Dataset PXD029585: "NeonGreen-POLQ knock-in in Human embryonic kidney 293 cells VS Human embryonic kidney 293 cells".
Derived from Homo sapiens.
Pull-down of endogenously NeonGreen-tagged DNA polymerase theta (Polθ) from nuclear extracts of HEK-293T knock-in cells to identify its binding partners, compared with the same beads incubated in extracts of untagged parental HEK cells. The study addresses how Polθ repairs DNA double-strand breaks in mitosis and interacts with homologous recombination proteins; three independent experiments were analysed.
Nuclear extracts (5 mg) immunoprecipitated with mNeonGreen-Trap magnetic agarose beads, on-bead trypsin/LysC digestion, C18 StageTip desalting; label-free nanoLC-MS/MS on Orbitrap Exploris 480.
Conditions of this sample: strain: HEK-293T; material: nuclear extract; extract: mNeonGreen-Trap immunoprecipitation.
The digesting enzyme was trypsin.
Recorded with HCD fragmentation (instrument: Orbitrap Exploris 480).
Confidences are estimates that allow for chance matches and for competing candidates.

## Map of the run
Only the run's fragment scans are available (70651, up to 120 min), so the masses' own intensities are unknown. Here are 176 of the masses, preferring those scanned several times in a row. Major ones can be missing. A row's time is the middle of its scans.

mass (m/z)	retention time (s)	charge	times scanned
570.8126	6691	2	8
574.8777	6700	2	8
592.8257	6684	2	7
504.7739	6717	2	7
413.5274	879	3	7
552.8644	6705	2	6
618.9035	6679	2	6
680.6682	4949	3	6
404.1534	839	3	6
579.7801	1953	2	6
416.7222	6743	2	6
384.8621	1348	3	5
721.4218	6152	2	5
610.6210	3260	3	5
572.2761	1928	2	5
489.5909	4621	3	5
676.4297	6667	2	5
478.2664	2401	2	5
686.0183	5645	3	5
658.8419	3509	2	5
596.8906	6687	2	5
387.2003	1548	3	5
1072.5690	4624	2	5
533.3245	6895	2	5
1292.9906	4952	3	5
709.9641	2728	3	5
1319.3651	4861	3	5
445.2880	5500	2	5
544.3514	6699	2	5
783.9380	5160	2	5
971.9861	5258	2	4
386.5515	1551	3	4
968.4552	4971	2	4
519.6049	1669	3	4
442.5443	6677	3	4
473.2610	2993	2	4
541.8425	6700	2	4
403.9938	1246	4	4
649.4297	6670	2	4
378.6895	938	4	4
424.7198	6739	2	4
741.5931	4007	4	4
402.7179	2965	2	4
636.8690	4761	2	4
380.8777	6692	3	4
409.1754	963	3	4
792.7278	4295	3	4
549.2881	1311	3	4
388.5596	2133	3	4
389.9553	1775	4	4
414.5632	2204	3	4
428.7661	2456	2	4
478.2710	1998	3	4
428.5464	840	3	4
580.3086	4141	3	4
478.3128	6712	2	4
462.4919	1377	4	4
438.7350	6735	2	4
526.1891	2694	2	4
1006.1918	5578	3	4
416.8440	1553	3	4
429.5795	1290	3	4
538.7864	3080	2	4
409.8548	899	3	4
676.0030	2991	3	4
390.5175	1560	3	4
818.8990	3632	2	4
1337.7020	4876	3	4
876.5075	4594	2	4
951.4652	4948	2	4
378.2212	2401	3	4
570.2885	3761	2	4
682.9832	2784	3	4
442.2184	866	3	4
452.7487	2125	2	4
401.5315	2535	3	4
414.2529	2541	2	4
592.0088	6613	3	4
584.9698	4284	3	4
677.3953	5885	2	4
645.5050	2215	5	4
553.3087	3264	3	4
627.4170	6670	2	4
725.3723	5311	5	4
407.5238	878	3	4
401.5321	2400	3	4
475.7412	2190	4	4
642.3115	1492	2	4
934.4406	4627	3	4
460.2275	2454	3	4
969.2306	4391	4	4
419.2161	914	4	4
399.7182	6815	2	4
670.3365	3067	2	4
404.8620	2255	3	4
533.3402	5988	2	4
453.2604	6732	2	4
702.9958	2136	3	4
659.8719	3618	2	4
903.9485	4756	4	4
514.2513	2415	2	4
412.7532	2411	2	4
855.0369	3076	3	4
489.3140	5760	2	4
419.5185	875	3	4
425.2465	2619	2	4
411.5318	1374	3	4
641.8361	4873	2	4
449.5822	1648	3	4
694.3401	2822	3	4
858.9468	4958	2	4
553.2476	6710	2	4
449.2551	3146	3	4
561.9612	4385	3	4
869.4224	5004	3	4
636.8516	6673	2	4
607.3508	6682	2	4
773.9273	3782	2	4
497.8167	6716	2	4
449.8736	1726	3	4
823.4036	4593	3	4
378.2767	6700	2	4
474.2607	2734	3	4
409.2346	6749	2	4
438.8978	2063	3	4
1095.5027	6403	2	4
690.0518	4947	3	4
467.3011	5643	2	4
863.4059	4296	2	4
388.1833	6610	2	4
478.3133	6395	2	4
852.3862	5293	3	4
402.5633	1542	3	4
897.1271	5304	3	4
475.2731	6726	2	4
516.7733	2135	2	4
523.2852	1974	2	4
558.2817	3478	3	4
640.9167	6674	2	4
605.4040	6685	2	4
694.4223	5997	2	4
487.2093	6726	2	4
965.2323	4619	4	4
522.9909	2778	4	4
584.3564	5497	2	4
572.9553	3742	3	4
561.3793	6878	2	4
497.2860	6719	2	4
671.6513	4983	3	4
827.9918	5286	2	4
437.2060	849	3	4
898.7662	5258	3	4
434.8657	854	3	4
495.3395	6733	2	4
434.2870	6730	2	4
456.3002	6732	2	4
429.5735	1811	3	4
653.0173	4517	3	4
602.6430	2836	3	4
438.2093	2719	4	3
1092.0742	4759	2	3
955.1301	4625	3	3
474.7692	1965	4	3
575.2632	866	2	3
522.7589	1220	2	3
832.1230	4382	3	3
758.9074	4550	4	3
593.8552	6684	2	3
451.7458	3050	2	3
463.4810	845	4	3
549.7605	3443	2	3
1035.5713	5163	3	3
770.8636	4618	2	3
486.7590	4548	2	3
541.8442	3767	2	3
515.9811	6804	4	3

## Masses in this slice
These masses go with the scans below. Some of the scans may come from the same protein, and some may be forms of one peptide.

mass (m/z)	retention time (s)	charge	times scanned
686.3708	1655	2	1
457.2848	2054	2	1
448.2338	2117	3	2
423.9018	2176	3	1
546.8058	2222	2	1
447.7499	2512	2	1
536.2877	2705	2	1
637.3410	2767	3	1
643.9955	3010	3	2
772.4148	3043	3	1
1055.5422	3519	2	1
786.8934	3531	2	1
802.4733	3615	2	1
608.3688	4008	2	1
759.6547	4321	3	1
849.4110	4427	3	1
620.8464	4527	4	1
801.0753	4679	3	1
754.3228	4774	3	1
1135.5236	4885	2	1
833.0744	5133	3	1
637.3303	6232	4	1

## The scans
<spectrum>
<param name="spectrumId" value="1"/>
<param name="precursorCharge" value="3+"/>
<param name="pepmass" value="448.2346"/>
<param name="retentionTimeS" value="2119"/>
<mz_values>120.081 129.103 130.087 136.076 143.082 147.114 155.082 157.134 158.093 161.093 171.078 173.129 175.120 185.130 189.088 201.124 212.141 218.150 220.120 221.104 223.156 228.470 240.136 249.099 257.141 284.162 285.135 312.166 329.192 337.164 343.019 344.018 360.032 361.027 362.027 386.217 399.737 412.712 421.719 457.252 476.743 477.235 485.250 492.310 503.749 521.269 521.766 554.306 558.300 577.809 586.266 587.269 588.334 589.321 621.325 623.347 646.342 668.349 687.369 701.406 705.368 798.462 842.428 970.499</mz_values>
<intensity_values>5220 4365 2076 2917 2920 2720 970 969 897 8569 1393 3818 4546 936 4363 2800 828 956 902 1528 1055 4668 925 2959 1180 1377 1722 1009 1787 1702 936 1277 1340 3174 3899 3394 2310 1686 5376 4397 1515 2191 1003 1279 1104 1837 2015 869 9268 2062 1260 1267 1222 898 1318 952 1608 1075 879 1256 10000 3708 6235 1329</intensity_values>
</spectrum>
Interpretation: TSLAQHFTAGPGR
Conf.: high
Next best: n/a
Peak assignments: [(120.081, "F immonium"), (155.082, "int GP"), (157.134, "int LA-CO"), (158.093, "y1-NH3"), (161.093, "a2"), (171.078, "b2-H2O"), (173.129, "int SL-CO"), (175.120, "y1"), (185.130, "int LA"), (189.088, "b2"), (201.124, "int SL"), (257.141, "int HF-CO"), (284.162, "b3-H2O"), (285.135, "int HF"), (312.166, "y3-NH3"), (329.192, "y3"), (337.164, "int AQH"), (386.217, "y4"), (412.712, "y8-H2O++"), (421.719, "y8++"), (457.252, "y5"), (476.743, "y9-H2O++"), (477.235, "y9-NH3++"), (521.269, "y10++"), (558.300, "y6"), (577.809, "y11++"), (621.325, "y12++"), (687.369, "y7-H2O"), (705.368, "y7"), (842.428, "y8"), (970.499, "y9")]

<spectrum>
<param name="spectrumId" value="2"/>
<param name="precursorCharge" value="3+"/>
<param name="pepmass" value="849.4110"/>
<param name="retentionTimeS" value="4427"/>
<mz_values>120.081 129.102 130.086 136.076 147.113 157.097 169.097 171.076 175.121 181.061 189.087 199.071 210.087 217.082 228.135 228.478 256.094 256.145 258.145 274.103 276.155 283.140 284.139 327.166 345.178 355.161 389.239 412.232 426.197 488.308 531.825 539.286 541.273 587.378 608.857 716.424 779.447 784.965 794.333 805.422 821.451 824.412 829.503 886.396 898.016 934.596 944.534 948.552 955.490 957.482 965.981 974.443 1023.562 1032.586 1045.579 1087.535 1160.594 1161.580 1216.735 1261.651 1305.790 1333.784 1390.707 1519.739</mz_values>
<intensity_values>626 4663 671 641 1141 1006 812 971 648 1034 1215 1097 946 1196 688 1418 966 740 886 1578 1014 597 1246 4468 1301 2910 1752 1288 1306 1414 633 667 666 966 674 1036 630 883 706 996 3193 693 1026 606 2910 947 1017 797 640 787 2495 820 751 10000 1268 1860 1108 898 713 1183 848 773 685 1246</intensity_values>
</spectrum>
Interpretation: ESGVAGDPWKEETDTDLEVVLEK
Conf.: high
Next best: n/a
Peak assignments: [(129.102, "y1-H2O"), (130.086, "y1-NH3"), (147.113, "y1"), (189.087, "a2"), (199.071, "b2-H2O"), (217.082, "b2"), (228.135, "int GVA"), (256.094, "b3-H2O"), (258.145, "y2-H2O"), (274.103, "b3"), (276.155, "y2"), (355.161, "b4-H2O"), (389.239, "y3"), (412.232, "int PWK"), (426.197, "b5-H2O"), (488.308, "y4"), (541.273, "int PWKE"), (587.378, "y5"), (716.424, "y6"), (824.412, "y14++"), (829.503, "y7"), (944.534, "y8"), (957.482, "y16-NH3++"), (965.981, "y16++"), (1045.579, "y9"), (1087.535, "y19++"), (1160.594, "y10"), (1261.651, "y11"), (1390.707, "y12"), (1519.739, "y13")]

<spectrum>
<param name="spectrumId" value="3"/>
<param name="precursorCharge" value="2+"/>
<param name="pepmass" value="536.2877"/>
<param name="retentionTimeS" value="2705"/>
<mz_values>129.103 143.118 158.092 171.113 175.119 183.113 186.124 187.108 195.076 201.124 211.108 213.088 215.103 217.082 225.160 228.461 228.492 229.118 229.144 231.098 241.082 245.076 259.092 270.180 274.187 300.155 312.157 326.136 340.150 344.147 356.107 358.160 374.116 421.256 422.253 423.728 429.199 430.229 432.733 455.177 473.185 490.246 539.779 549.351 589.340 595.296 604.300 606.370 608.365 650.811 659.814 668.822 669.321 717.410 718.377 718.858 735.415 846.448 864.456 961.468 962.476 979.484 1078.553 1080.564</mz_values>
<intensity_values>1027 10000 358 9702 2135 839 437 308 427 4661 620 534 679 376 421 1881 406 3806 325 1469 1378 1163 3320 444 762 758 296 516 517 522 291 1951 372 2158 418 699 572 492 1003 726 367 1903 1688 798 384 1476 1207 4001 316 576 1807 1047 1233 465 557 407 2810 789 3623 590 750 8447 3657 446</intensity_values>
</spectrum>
Interpretation: not identified

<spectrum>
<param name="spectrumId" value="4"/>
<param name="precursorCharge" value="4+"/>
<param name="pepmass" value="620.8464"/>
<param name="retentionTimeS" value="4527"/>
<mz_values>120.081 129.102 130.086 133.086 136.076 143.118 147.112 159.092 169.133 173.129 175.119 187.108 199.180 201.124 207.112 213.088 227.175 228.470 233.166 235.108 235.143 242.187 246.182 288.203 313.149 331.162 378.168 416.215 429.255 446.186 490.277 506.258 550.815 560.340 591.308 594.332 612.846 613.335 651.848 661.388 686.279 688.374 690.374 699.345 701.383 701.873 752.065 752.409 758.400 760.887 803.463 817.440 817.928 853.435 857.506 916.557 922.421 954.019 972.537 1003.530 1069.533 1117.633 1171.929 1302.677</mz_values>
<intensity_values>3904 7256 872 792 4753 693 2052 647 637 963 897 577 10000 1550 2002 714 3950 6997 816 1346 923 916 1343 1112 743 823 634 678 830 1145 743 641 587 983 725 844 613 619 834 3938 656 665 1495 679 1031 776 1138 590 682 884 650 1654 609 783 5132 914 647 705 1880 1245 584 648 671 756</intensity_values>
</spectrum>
Interpretation: LLSFLKDVYVDSKDPVSSLQVK
Conf.: high
Next best: n/a
Peak assignments: [(120.081, "F immonium"), (129.102, "y1-H2O"), (130.086, "y1-NH3"), (136.076, "Y immonium"), (147.112, "y1"), (173.129, "int LS-CO"), (187.108, "int VS"), (199.180, "a2"), (201.124, "int LS"), (207.112, "int SF-CO"), (213.088, "int DP"), (227.175, "b2"), (235.108, "int SF"), (242.187, "int LK"), (246.182, "y2"), (313.149, "int DSK-H2O"), (331.162, "int DSK"), (378.168, "int DVY"), (416.215, "int SSLQ"), (429.255, "y8++"), (446.186, "int DSKD"), (506.258, "int KDVY"), (550.815, "y10++"), (594.332, "y11++"), (651.848, "y12++"), (661.388, "y6"), (701.383, "y13++"), (752.065, "y20+++"), (857.506, "y8"), (916.557, "b8"), (954.019, "b17++"), (972.537, "y9"), (1302.677, "y12")]

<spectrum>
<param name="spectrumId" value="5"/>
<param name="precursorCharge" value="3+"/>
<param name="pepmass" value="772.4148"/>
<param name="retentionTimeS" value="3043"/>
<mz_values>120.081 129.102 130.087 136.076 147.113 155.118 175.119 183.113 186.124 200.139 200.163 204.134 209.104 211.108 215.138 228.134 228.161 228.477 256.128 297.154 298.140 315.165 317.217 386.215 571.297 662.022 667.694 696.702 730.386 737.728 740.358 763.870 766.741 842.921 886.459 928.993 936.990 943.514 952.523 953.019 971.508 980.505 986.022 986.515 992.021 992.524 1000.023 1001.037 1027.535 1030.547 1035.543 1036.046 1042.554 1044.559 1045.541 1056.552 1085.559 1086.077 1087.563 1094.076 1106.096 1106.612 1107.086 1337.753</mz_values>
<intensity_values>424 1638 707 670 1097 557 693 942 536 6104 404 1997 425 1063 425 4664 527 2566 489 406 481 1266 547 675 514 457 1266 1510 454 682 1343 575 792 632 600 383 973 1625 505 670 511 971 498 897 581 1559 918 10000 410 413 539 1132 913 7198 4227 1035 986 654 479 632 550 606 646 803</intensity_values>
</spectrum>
Interpretation: NLSPSFSRPASTIARPNMALGK
Conf.: fairly high
Next best: n/a
Peak assignments: [(120.081, "F immonium"), (129.102, "y1-H2O"), (130.087, "y1-NH3"), (147.113, "y1"), (186.124, "y2-H2O"), (200.139, "a2"), (204.134, "y2"), (211.108, "b2-NH3"), (215.138, "int TI"), (228.134, "b2"), (256.128, "int PAS"), (297.154, "b3-H2O"), (298.140, "b3-NH3"), (315.165, "b3"), (317.217, "y3"), (667.694, "y19+++"), (696.702, "y20+++"), (730.386, "y7"), (766.741, "p-NH3+++"), (943.514, "y18-H2O++"), (952.523, "y18++"), (953.019, "y18++ 13C"), (986.515, "b9"), (992.021, "y19-H2O++"), (992.524, "y19-NH3++"), (1000.023, "b19++"), (1001.037, "y19++"), (1035.543, "y20-H2O++"), (1036.046, "y20-NH3++"), (1044.559, "y20++"), (1056.552, "b20++")]

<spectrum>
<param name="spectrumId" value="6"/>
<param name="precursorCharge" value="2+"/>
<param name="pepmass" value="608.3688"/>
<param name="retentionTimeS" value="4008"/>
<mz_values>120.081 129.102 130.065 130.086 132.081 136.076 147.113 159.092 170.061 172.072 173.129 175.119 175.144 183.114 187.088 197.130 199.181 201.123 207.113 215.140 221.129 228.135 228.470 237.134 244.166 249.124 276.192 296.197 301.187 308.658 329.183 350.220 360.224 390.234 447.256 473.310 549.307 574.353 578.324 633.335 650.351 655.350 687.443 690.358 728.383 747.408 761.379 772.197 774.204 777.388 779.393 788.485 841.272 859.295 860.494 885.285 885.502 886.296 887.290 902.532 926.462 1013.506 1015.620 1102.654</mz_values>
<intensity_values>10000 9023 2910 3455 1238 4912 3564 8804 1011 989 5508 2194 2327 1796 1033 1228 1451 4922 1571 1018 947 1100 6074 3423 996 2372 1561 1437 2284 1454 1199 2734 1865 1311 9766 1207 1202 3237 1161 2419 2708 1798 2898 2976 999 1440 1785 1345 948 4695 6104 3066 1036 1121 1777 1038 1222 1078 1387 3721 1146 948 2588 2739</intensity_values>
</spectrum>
Interpretation: ISLNTLTLNVK
Conf.: high
Next best: n/a
Peak assignments: [(129.102, "y1-H2O"), (130.086, "y1-NH3"), (147.113, "y1"), (173.129, "a2"), (183.114, "b2-H2O"), (201.123, "b2"), (296.197, "b3-H2O"), (329.183, "int LNT"), (360.224, "y3"), (473.310, "y4"), (574.353, "y5"), (687.443, "y6"), (788.485, "y7"), (885.502, "y8-NH3"), (902.532, "y8"), (1015.620, "y9"), (1102.654, "y10")]
Another precursor seems to contribute: VHILDTESFETTFGPK (3+, m/z 607.64): b2 237.134, y2 244.166, y3 301.187, b3 350.220, y5 549.307, y6 650.351, y7 779.393, y8 926.462

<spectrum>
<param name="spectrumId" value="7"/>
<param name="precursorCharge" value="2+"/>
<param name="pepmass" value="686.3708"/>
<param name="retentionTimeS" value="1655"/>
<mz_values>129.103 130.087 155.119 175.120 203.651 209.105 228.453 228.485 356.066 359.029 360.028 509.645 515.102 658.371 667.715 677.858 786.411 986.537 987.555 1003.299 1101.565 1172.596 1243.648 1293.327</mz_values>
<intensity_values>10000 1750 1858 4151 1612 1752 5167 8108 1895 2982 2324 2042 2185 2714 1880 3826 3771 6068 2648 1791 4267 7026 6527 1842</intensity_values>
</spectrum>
Interpretation: KAADSLQQNLQR
Conf.: high
Next best: n/a
Peak assignments: [(175.120, "y1"), (658.371, "y5"), (677.858, "p-NH3++"), (786.411, "y6"), (986.537, "y8"), (1101.565, "y9"), (1172.596, "y10"), (1243.648, "y11")]

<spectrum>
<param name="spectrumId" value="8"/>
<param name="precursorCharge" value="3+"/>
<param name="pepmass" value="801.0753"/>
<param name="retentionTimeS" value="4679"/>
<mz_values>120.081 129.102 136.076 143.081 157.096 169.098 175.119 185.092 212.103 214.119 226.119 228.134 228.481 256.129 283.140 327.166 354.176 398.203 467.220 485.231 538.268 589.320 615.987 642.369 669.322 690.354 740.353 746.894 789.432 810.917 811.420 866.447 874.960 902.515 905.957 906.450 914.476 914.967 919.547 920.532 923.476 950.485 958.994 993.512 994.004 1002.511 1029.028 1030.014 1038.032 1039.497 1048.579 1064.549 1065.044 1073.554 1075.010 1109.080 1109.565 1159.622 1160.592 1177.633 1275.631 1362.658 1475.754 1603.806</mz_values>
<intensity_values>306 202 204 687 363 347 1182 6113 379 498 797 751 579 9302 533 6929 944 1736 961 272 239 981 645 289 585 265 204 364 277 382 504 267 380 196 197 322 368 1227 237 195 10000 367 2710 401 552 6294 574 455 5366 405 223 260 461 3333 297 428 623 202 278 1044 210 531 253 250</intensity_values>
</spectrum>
Interpretation: (ac)-AAAAASAPQQLSDEELFSQLRR
Conf.: high
Next best: n/a
Peak assignments: [(120.081, "F immonium"), (143.081, "int AA"), (157.096, "a2"), (169.098, "int AP"), (175.119, "y1"), (185.092, "b2"), (214.119, "int AAA"), (226.119, "int PQ"), (228.134, "a3"), (256.129, "b3"), (327.166, "b4"), (354.176, "int PQQ"), (398.203, "b5"), (485.231, "b6"), (538.268, "b7-H2O"), (589.320, "y9++"), (642.369, "y5-NH3"), (669.322, "int PQQLSD"), (690.354, "y11++"), (746.894, "y12++"), (789.432, "y6-NH3"), (810.917, "y13++"), (811.420, "y13++ 13C"), (902.515, "y7-NH3"), (914.476, "y15-H2O++"), (914.967, "y15-NH3++"), (919.547, "y7"), (923.476, "y15++"), (950.485, "y16-NH3++"), (958.994, "y16++"), (993.512, "y17-H2O++"), (994.004, "y17-NH3++"), (1002.511, "y17++"), (1029.028, "y18-H2O++"), (1038.032, "y18++"), (1064.549, "y19-H2O++"), (1065.044, "y19-NH3++"), (1073.554, "y19++"), (1109.565, "b12"), (1159.622, "y9-H2O"), (1177.633, "y9"), (1275.631, "y10-NH3"), (1362.658, "y11-NH3"), (1475.754, "y12-NH3"), (1603.806, "y13-NH3")]

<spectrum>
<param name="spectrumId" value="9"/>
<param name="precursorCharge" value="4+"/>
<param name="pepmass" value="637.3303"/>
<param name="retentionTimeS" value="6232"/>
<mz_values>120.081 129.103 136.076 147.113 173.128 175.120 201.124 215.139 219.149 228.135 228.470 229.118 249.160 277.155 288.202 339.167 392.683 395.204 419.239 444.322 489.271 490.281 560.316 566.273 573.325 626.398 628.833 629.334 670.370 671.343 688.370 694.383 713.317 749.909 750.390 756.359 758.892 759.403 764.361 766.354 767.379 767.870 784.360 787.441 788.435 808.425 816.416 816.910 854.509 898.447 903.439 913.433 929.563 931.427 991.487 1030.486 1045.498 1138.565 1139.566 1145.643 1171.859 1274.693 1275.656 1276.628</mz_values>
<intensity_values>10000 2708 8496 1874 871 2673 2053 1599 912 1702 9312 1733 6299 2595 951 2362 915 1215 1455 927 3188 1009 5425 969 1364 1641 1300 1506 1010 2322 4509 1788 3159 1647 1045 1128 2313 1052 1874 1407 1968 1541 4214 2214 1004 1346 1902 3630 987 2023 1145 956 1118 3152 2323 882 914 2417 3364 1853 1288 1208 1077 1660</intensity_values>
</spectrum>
Interpretation: EGRPSGEAFVELESEEEVKLALK
Conf.: fairly high
Next best: n/a
Peak assignments: [(120.081, "F immonium"), (129.103, "y1-H2O"), (147.113, "y1"), (392.683, "b8++"), (444.322, "y4"), (489.271, "int FVEL"), (566.273, "b6-H2O"), (573.325, "y10++"), (628.833, "y11-H2O++"), (629.334, "y11-NH3++"), (694.383, "y12++"), (713.317, "b7"), (749.909, "y13-H2O++"), (750.390, "y13-NH3++"), (756.359, "a8"), (766.354, "b8-H2O"), (784.360, "b8"), (903.439, "a9"), (913.433, "b9-H2O"), (929.563, "y8"), (931.427, "b9"), (1030.486, "b10"), (1145.643, "y10"), (1274.693, "y11")]

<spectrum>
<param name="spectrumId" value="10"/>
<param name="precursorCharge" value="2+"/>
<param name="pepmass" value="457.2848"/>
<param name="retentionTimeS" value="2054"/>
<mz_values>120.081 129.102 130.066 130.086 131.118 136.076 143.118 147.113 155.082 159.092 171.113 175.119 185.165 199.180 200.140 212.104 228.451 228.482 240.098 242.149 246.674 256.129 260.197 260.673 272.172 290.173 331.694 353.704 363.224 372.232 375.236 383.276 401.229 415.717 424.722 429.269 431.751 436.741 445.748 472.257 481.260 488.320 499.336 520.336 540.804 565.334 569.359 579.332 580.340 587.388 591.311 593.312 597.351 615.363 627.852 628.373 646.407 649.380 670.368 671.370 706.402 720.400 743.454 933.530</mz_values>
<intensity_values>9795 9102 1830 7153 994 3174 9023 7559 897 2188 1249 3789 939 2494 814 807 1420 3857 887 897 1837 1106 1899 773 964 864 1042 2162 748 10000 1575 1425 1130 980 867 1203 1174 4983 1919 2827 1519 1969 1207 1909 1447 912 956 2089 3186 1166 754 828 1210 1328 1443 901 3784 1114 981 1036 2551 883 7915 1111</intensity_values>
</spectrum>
Interpretation: GIPFRPVK
Conf.: medium
Next best: n/a
Peak assignments: [(120.081, "F immonium"), (129.102, "y1-H2O"), (130.086, "y1-NH3"), (143.118, "a2"), (147.113, "y1"), (171.113, "b2"), (372.232, "y6++"), (401.229, "int PFR"), (499.336, "y4"), (597.351, "int PFRPV"), (646.407, "y5"), (743.454, "y6")]
Another precursor seems to contribute: ILRHEGPSAFLK (3+, m/z 456.60): y2 260.197, b3 383.276, b4 520.336, y5 565.334, b5 649.380, b6 706.402

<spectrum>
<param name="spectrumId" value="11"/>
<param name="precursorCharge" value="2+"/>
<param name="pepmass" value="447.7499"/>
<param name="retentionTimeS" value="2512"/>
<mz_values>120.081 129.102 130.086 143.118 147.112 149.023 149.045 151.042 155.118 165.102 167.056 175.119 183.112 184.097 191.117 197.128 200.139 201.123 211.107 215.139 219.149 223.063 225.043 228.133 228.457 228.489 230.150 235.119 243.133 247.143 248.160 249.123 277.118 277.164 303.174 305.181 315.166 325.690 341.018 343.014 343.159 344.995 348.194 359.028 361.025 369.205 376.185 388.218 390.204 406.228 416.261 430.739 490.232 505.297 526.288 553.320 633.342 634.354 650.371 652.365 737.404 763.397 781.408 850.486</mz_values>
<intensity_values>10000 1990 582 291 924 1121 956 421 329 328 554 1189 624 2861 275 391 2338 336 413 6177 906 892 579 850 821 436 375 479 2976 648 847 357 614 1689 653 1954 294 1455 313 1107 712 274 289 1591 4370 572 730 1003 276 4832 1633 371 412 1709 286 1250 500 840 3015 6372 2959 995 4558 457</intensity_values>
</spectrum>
Interpretation: IEFVTGTK
Conf.: high
Next best: n/a
Peak assignments: [(120.081, "F immonium"), (129.102, "y1-H2O"), (130.086, "y1-NH3"), (147.112, "y1"), (183.112, "int VT-H2O"), (201.123, "int VT"), (215.139, "a2"), (219.149, "int FV-CO"), (230.150, "y2-H2O"), (243.133, "b2"), (247.143, "int FV"), (248.160, "y2"), (249.123, "int EF-CO"), (277.118, "int EF"), (305.181, "y3"), (376.185, "int EFV"), (388.218, "y4-H2O"), (390.204, "b3"), (406.228, "y4"), (505.297, "y5"), (634.354, "y6-H2O"), (652.365, "y6"), (763.397, "y7-H2O"), (781.408, "y7")]

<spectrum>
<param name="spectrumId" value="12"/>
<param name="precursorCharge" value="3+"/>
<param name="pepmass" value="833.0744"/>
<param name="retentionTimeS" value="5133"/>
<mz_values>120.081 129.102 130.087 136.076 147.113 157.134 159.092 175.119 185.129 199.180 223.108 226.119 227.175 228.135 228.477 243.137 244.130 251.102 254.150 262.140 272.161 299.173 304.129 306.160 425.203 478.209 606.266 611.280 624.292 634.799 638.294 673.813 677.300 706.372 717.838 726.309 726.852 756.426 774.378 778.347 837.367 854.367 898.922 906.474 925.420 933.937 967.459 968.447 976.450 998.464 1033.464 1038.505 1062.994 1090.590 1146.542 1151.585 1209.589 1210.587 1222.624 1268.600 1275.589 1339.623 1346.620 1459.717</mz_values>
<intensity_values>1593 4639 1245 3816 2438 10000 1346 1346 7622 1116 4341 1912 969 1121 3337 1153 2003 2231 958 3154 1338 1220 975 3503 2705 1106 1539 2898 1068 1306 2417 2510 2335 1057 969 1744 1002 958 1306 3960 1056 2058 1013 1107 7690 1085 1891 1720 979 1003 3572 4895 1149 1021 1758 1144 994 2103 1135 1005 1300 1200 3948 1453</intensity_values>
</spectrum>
Interpretation: ERVPYTDDGLEAIIFTAQGDMR
Conf.: high
Next best: n/a
Peak assignments: [(120.081, "F immonium"), (136.076, "Y immonium"), (175.119, "y1"), (306.160, "y2"), (478.209, "y4"), (606.266, "y5"), (638.294, "b11++"), (673.813, "b12++"), (677.300, "y6"), (778.347, "y7"), (925.420, "y8"), (976.450, "b8"), (1033.464, "b9"), (1038.505, "y9"), (1146.542, "b10"), (1151.585, "y10"), (1222.624, "y11"), (1275.589, "b11"), (1346.620, "b12"), (1459.717, "b13")]
Another precursor seems to contribute: LASYLDKVQALEEANNDLENKIQDWYDK (4+, m/z 832.16): y1 147.113, b2 185.129, y2 262.140, b3 272.161, y3 425.203, y4 611.280, y5 726.309, y6 854.367, y9 1209.589

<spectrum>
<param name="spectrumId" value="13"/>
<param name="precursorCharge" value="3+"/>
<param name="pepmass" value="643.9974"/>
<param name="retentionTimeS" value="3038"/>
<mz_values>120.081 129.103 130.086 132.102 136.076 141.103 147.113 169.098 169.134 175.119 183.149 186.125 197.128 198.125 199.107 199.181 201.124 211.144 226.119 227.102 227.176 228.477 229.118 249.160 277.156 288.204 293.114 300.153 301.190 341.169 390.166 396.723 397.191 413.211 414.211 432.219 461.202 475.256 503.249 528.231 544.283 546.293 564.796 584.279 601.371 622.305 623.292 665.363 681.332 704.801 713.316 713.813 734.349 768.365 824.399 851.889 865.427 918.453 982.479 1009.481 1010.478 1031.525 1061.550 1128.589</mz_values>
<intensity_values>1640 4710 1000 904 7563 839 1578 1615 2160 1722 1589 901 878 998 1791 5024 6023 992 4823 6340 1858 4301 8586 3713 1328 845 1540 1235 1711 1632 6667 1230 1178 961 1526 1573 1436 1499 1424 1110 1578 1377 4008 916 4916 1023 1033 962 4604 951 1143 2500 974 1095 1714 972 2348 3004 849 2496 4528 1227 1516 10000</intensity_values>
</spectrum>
Interpretation: VEAPEYIPISDDPKASAK
Conf.: fairly high
Next best: n/a
Peak assignments: [(129.103, "y1-H2O"), (130.086, "y1-NH3"), (136.076, "Y immonium"), (147.113, "y1"), (201.124, "a2"), (229.118, "b2"), (300.153, "b3"), (301.190, "y6++"), (390.166, "int PEY"), (461.202, "int APEY"), (503.249, "int PEYI"), (528.231, "int PISDD"), (544.283, "y15+++"), (564.796, "y11++"), (601.371, "y6"), (918.453, "y9"), (1031.525, "y10"), (1128.589, "y11")]

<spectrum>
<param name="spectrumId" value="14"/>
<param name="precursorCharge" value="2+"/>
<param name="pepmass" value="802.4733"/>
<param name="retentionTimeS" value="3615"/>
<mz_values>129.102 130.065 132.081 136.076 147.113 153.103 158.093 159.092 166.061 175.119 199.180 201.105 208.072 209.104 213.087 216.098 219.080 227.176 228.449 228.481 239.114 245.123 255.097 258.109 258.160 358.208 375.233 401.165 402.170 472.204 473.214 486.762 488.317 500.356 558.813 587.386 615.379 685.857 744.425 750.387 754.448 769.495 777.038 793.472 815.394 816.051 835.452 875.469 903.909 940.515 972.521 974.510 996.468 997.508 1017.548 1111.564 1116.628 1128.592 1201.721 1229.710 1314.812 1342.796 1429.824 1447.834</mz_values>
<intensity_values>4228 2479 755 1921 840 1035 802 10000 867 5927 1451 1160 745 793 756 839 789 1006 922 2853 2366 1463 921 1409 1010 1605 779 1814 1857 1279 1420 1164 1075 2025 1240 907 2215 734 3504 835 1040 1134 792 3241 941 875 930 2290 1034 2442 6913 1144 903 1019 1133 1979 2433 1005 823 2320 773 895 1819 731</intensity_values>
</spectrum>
Interpretation: not identified

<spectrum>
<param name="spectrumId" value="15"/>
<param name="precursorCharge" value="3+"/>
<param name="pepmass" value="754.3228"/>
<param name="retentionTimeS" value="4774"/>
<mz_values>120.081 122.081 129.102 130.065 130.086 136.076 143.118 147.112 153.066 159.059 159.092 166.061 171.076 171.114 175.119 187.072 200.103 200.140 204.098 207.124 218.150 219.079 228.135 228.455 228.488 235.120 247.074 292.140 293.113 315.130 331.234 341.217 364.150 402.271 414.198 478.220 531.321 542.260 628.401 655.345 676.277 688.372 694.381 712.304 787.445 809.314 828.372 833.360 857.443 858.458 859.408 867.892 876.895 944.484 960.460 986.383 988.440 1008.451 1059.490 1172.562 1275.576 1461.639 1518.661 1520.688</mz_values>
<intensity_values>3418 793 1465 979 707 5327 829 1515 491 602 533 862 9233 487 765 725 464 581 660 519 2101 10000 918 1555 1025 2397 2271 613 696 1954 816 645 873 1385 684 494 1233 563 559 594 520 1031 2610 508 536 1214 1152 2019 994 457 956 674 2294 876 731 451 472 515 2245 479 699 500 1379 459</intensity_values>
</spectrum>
Interpretation: DMFDPHGWSEDSYYEALAK
Conf.: high
Next best: n/a
Peak assignments: [(120.081, "F immonium"), (129.102, "y1-H2O"), (130.086, "y1-NH3"), (136.076, "Y immonium"), (147.112, "y1"), (159.092, "W immonium"), (200.140, "y2-H2O"), (207.124, "int PH-CO"), (218.150, "y2"), (219.079, "a2"), (235.120, "int PH"), (247.074, "b2"), (292.140, "int PHG"), (293.113, "int YE"), (331.234, "y3"), (364.150, "int YEA"), (402.271, "y4"), (478.220, "int PHGW"), (531.321, "y5"), (694.381, "y6"), (828.372, "y14++"), (857.443, "y7"), (867.892, "y15-H2O++"), (876.895, "y15++"), (944.484, "y8"), (986.383, "b8"), (1059.490, "y9"), (1275.576, "y11"), (1461.639, "y12"), (1518.661, "y13")]

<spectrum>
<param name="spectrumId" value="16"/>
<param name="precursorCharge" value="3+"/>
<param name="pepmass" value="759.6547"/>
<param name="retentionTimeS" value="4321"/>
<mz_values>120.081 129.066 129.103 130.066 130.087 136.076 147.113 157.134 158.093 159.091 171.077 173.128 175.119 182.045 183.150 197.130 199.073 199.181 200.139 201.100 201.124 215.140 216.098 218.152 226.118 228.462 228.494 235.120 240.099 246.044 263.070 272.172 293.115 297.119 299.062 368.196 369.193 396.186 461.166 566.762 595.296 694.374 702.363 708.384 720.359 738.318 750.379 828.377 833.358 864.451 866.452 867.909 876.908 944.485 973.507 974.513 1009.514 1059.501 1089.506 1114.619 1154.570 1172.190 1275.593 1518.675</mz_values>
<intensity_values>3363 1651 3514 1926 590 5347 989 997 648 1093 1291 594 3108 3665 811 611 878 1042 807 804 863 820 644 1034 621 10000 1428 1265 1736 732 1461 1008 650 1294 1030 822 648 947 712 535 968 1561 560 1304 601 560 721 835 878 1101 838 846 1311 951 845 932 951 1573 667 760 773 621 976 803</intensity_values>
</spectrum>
Against scan 15, this peptide measures about 16.00 Da heavier. Recurring here: that scan's y2, y6, y8, y9, y11, y13, y14++ and y15++. Shifted by that mass: that scan's b2 to 263.070.
Interpretation: DM(ox)FDPHGWSEDSYYEALAK
Conf.: high
Next best: n/a
Peak assignments: [(120.081, "F immonium"), (129.103, "y1-H2O"), (130.087, "y1-NH3"), (136.076, "Y immonium"), (147.113, "y1"), (159.091, "W immonium"), (199.073, "b2-CH4SO"), (200.139, "y2-H2O"), (201.124, "y2-NH3"), (218.152, "y2"), (263.070, "b2"), (461.166, "b4-CH4SO"), (694.374, "y6"), (828.377, "y14++"), (867.909, "y15-H2O++"), (876.908, "y15++"), (944.485, "y8"), (1059.501, "y9"), (1275.593, "y11"), (1518.675, "y13")]

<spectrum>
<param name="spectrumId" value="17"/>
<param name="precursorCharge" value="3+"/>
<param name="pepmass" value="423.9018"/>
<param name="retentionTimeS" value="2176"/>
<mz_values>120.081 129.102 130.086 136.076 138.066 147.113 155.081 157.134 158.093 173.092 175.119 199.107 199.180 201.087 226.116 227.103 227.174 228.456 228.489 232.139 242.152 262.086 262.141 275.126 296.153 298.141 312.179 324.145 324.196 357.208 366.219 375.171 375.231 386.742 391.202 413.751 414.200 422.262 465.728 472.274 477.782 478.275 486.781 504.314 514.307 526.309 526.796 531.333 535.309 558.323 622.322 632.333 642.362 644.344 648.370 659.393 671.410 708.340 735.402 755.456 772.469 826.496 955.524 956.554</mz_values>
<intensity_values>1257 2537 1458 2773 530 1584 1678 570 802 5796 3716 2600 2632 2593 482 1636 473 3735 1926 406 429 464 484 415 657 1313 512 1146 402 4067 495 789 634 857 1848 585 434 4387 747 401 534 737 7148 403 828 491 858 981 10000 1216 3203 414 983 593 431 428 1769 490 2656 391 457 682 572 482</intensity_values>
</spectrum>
Interpretation: AEPEALQSLRR
Conf.: high
Next best: n/a
Peak assignments: [(158.093, "y1-NH3"), (173.092, "a2"), (175.119, "y1"), (199.107, "int EP-CO"), (201.087, "b2"), (227.103, "int EP"), (298.141, "b3"), (357.208, "y9+++"), (386.742, "y6++"), (413.751, "y7-NH3++"), (422.262, "y7++"), (477.782, "y8-H2O++"), (486.781, "y8++"), (514.307, "y4-NH3"), (526.309, "y9-H2O++"), (526.796, "y9-NH3++"), (531.333, "y4"), (535.309, "y9++"), (642.362, "y5-NH3"), (659.393, "y5"), (755.456, "y6-NH3"), (772.469, "y6"), (826.496, "y7-NH3"), (955.524, "y8-NH3")]

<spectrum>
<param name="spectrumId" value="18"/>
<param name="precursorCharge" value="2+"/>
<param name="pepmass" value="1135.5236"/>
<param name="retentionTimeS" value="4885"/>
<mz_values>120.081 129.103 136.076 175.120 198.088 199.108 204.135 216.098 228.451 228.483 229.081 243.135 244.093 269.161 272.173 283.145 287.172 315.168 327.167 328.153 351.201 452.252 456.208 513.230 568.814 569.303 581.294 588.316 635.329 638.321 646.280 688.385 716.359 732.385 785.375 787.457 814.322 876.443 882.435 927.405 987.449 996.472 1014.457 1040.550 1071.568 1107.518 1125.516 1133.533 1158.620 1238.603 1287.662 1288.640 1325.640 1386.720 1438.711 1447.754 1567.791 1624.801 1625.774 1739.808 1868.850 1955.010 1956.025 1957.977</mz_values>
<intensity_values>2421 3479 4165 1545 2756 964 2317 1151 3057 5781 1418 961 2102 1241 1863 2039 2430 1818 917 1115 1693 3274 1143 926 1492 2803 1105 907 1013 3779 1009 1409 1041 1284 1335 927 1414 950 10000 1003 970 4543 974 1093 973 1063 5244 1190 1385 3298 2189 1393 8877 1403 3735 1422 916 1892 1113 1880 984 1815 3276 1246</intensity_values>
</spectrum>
Interpretation: GTGVSEDGELSIENPFGETFGK
Conf.: high
Next best: n/a
Peak assignments: [(120.081, "F immonium"), (129.103, "y1-H2O"), (198.088, "b3-H2O"), (204.135, "y2"), (216.098, "b3"), (243.135, "int EL"), (244.093, "int EN"), (287.172, "a4"), (315.168, "b4"), (351.201, "y3"), (452.252, "y4"), (513.230, "b6-H2O"), (581.294, "y5"), (638.321, "y6"), (646.280, "b7"), (785.375, "y7"), (814.322, "b9-H2O"), (882.435, "y8"), (927.405, "b10-H2O"), (996.472, "y9"), (1014.457, "b11-H2O"), (1107.518, "y10-H2O"), (1125.516, "y10"), (1238.603, "y11"), (1325.640, "y12"), (1438.711, "y13"), (1567.791, "y14"), (1624.801, "y15"), (1739.808, "y16"), (1868.850, "y17")]

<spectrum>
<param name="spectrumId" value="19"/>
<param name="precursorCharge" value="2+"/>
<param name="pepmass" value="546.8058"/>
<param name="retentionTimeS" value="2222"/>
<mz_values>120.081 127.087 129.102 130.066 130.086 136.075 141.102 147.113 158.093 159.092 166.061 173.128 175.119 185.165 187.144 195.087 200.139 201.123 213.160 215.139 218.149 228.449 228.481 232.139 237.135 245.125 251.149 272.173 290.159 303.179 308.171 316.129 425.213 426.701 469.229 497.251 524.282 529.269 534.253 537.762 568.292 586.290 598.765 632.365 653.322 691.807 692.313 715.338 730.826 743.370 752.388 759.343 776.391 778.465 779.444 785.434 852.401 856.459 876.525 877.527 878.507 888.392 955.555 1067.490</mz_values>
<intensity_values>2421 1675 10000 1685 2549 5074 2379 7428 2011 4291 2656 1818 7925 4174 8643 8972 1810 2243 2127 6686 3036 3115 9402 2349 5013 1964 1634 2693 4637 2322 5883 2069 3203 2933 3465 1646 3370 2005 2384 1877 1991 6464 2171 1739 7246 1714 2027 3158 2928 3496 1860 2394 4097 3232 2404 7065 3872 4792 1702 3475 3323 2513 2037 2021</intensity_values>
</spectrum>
Interpretation: HGIPLEEVAK
Conf.: high
Next best: n/a
Peak assignments: [(129.102, "y1-H2O"), (130.086, "y1-NH3"), (147.113, "y1"), (195.087, "b2"), (200.139, "y2-H2O"), (201.123, "y2-NH3"), (218.149, "y2"), (290.159, "b3-H2O"), (308.171, "b3"), (469.229, "int PLEE"), (776.391, "b7"), (785.434, "y7")]
Another precursor seems to contribute: AAIWESQHEGPEGAR (3+, m/z 546.59): y1 175.119, y3 303.179, y5 529.269, y6 586.290, y7 715.338, y10 1067.490

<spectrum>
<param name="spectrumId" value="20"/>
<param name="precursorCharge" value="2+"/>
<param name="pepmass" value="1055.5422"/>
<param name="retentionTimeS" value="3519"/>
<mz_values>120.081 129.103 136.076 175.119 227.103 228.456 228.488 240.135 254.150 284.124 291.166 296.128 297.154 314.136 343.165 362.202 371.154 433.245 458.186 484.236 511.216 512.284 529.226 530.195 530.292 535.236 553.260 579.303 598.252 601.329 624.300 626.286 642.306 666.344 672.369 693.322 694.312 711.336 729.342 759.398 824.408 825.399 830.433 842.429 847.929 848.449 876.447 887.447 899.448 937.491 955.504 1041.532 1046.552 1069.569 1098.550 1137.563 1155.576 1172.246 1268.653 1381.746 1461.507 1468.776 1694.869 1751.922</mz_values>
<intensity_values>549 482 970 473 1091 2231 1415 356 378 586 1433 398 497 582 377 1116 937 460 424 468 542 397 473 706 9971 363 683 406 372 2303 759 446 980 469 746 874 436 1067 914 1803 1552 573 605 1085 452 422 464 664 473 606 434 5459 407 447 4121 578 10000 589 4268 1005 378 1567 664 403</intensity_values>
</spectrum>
Interpretation: ISASGPESLLGGPGGASAAPAAGSK
Conf.: high
Next best: n/a
Peak assignments: [(129.103, "y1-H2O"), (227.103, "int PE"), (240.135, "int AAP"), (254.150, "b3-H2O"), (284.124, "int GPE"), (291.166, "y3"), (297.154, "int PAAG"), (314.136, "int PES"), (362.202, "y4"), (371.154, "int SGPE"), (433.245, "y5"), (512.284, "y6-H2O"), (530.292, "y6"), (601.329, "y7"), (624.300, "b7-H2O"), (642.306, "b7"), (672.369, "y8"), (711.336, "b8-H2O"), (729.342, "b8"), (759.398, "y9"), (824.408, "b9-H2O"), (830.433, "y10"), (842.429, "b9"), (847.929, "y20++"), (876.447, "y21++"), (887.447, "y11"), (937.491, "b10-H2O"), (955.504, "b10"), (1041.532, "y13"), (1046.552, "p-H2O++"), (1069.569, "b12"), (1098.550, "y14"), (1137.563, "y15-H2O"), (1155.576, "y15"), (1268.653, "y16"), (1381.746, "y17"), (1468.776, "y18"), (1694.869, "y20")]

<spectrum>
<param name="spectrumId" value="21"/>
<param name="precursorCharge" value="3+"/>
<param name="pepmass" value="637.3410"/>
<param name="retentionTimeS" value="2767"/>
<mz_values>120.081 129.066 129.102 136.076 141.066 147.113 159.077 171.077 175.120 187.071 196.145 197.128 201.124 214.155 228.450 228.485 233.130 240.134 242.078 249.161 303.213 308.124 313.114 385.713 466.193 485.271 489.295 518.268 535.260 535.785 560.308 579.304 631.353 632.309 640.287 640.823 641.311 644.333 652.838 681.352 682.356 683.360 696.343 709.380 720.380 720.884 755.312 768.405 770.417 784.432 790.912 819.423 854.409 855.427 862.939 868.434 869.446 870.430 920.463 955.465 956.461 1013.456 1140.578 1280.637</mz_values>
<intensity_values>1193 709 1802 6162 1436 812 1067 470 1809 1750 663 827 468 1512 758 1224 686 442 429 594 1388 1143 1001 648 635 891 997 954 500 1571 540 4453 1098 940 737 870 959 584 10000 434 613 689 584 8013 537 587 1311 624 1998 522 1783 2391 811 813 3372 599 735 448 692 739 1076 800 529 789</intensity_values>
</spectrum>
Interpretation: VDQKEITQLSHLGQGTR
Conf.: fairly high
Next best: n/a
Peak assignments: [(175.120, "y1"), (518.268, "y5"), (631.353, "y6"), (696.343, "b6-NH3"), (720.380, "y13++"), (720.884, "y13++ 13C"), (768.405, "y7"), (784.432, "y14++"), (855.427, "y8")]

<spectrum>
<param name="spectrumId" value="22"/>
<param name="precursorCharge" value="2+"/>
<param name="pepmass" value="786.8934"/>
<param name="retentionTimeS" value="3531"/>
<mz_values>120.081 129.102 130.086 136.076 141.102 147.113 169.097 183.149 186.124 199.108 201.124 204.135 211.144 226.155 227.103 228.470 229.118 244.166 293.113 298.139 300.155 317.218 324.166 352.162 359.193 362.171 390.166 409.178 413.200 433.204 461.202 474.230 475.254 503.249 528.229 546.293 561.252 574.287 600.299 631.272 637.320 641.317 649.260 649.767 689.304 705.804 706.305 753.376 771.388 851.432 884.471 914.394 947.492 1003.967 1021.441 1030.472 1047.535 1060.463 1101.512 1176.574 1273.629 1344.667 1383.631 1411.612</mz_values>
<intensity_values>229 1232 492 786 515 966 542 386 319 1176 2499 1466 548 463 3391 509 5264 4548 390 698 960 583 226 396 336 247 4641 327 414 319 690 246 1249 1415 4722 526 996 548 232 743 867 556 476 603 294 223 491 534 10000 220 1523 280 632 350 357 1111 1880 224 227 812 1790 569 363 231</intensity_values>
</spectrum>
Relative to scan 13, the neutral mass is about 357.20 Da lighter. Recurring here: that scan's b2, b3 and y1. Moved by the same mass: that scan's y6 to 244.166 (y2 here), y9 to 561.252 (y5 here), y11 to 771.388 (y7 here).
Interpretation: VEAPEYIPISDDPK
Conf.: high
Next best: n/a
Peak assignments: [(129.102, "y1-H2O"), (130.086, "y1-NH3"), (136.076, "Y immonium"), (141.102, "int AP-CO"), (147.113, "y1"), (169.097, "int AP"), (183.149, "int IP-CO"), (199.108, "int PE-CO"), (201.124, "a2"), (211.144, "int IP"), (226.155, "y2-H2O"), (227.103, "int PE"), (229.118, "b2"), (244.166, "y2"), (293.113, "int EY"), (298.139, "int EAP"), (300.155, "b3"), (359.193, "y3"), (390.166, "int PEY"), (413.200, "int PISD"), (461.202, "int APEY"), (503.249, "int PEYI"), (528.229, "int PISDD"), (561.252, "y5"), (600.299, "int PEYIP"), (637.320, "y11++"), (753.376, "y7-H2O"), (771.388, "y7"), (884.471, "y8"), (1047.535, "y9"), (1176.574, "y10"), (1273.629, "y11"), (1344.667, "y12")]

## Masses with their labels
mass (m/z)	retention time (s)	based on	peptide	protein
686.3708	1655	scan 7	KAADSLQQNLQR	KNOP1
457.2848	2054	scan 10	GIPFRPVK (uncertain)	TRMT2A, if the peptide is right
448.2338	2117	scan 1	TSLAQHFTAGPGR	TRMT2A
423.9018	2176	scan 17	AEPEALQSLRR	MSL3
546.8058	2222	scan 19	HGIPLEEVAK	TYK2
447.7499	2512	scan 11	IEFVTGTK	SAP30BP
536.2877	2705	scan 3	no label	-
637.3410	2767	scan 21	VDQKEITQLSHLGQGTR	TYK2
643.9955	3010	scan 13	VEAPEYIPISDDPKASAK	KNOP1
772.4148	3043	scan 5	NLSPSFSRPASTIARPNMALGK	KNOP1
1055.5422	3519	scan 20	ISASGPESLLGGPGGASAAPAAGSK	LEMD3
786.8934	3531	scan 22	VEAPEYIPISDDPK	KNOP1
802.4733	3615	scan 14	no label	-
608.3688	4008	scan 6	ISLNTLTLNVK	FLOT1
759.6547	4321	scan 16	DM(ox)FDPHGWSEDSYYEALAK	SAP30BP
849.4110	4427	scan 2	ESGVAGDPWKEETDTDLEVVLEK	KNOP1
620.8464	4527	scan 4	LLSFLKDVYVDSKDPVSSLQVK	NDUFAF4
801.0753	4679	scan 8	(ac)-AAAAASAPQQLSDEELFSQLRR	LEMD3
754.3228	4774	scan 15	DMFDPHGWSEDSYYEALAK	SAP30BP
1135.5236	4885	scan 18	GTGVSEDGELSIENPFGETFGK	LEMD3
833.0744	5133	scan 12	ERVPYTDDGLEAIIFTAQGDMR	RFC2
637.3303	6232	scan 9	EGRPSGEAFVELESEEEVKLALK	HNRNPH2

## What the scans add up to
- Scans 2, 5, 7, 13 and 22: 5 peptides of Lysine-rich nucleolar protein 1 (KNOP1, Q1ED39). These scans cover residues 250-267, 296-318 and 385-418 of its 458 residues.
- Scans 8, 18 and 20: 3 peptides of Inner nuclear membrane protein Man1 (LEMD3, Q9Y2U8). These scans cover residues 2-23, 110-134 and 497-518 of its 911 residues.
- Scans 11, 15 and 16: 2 peptides of SAP30-binding protein (SAP30BP, Q9UHR5). These scans cover residues 184-202 and 221-228 of its 308 residues.
- Scans 19 and 21: 2 peptides of Non-receptor tyrosine-protein kinase TYK2 (TYK2, P29597). These scans cover residues 198-207 and 584-600 of its 1187 residues.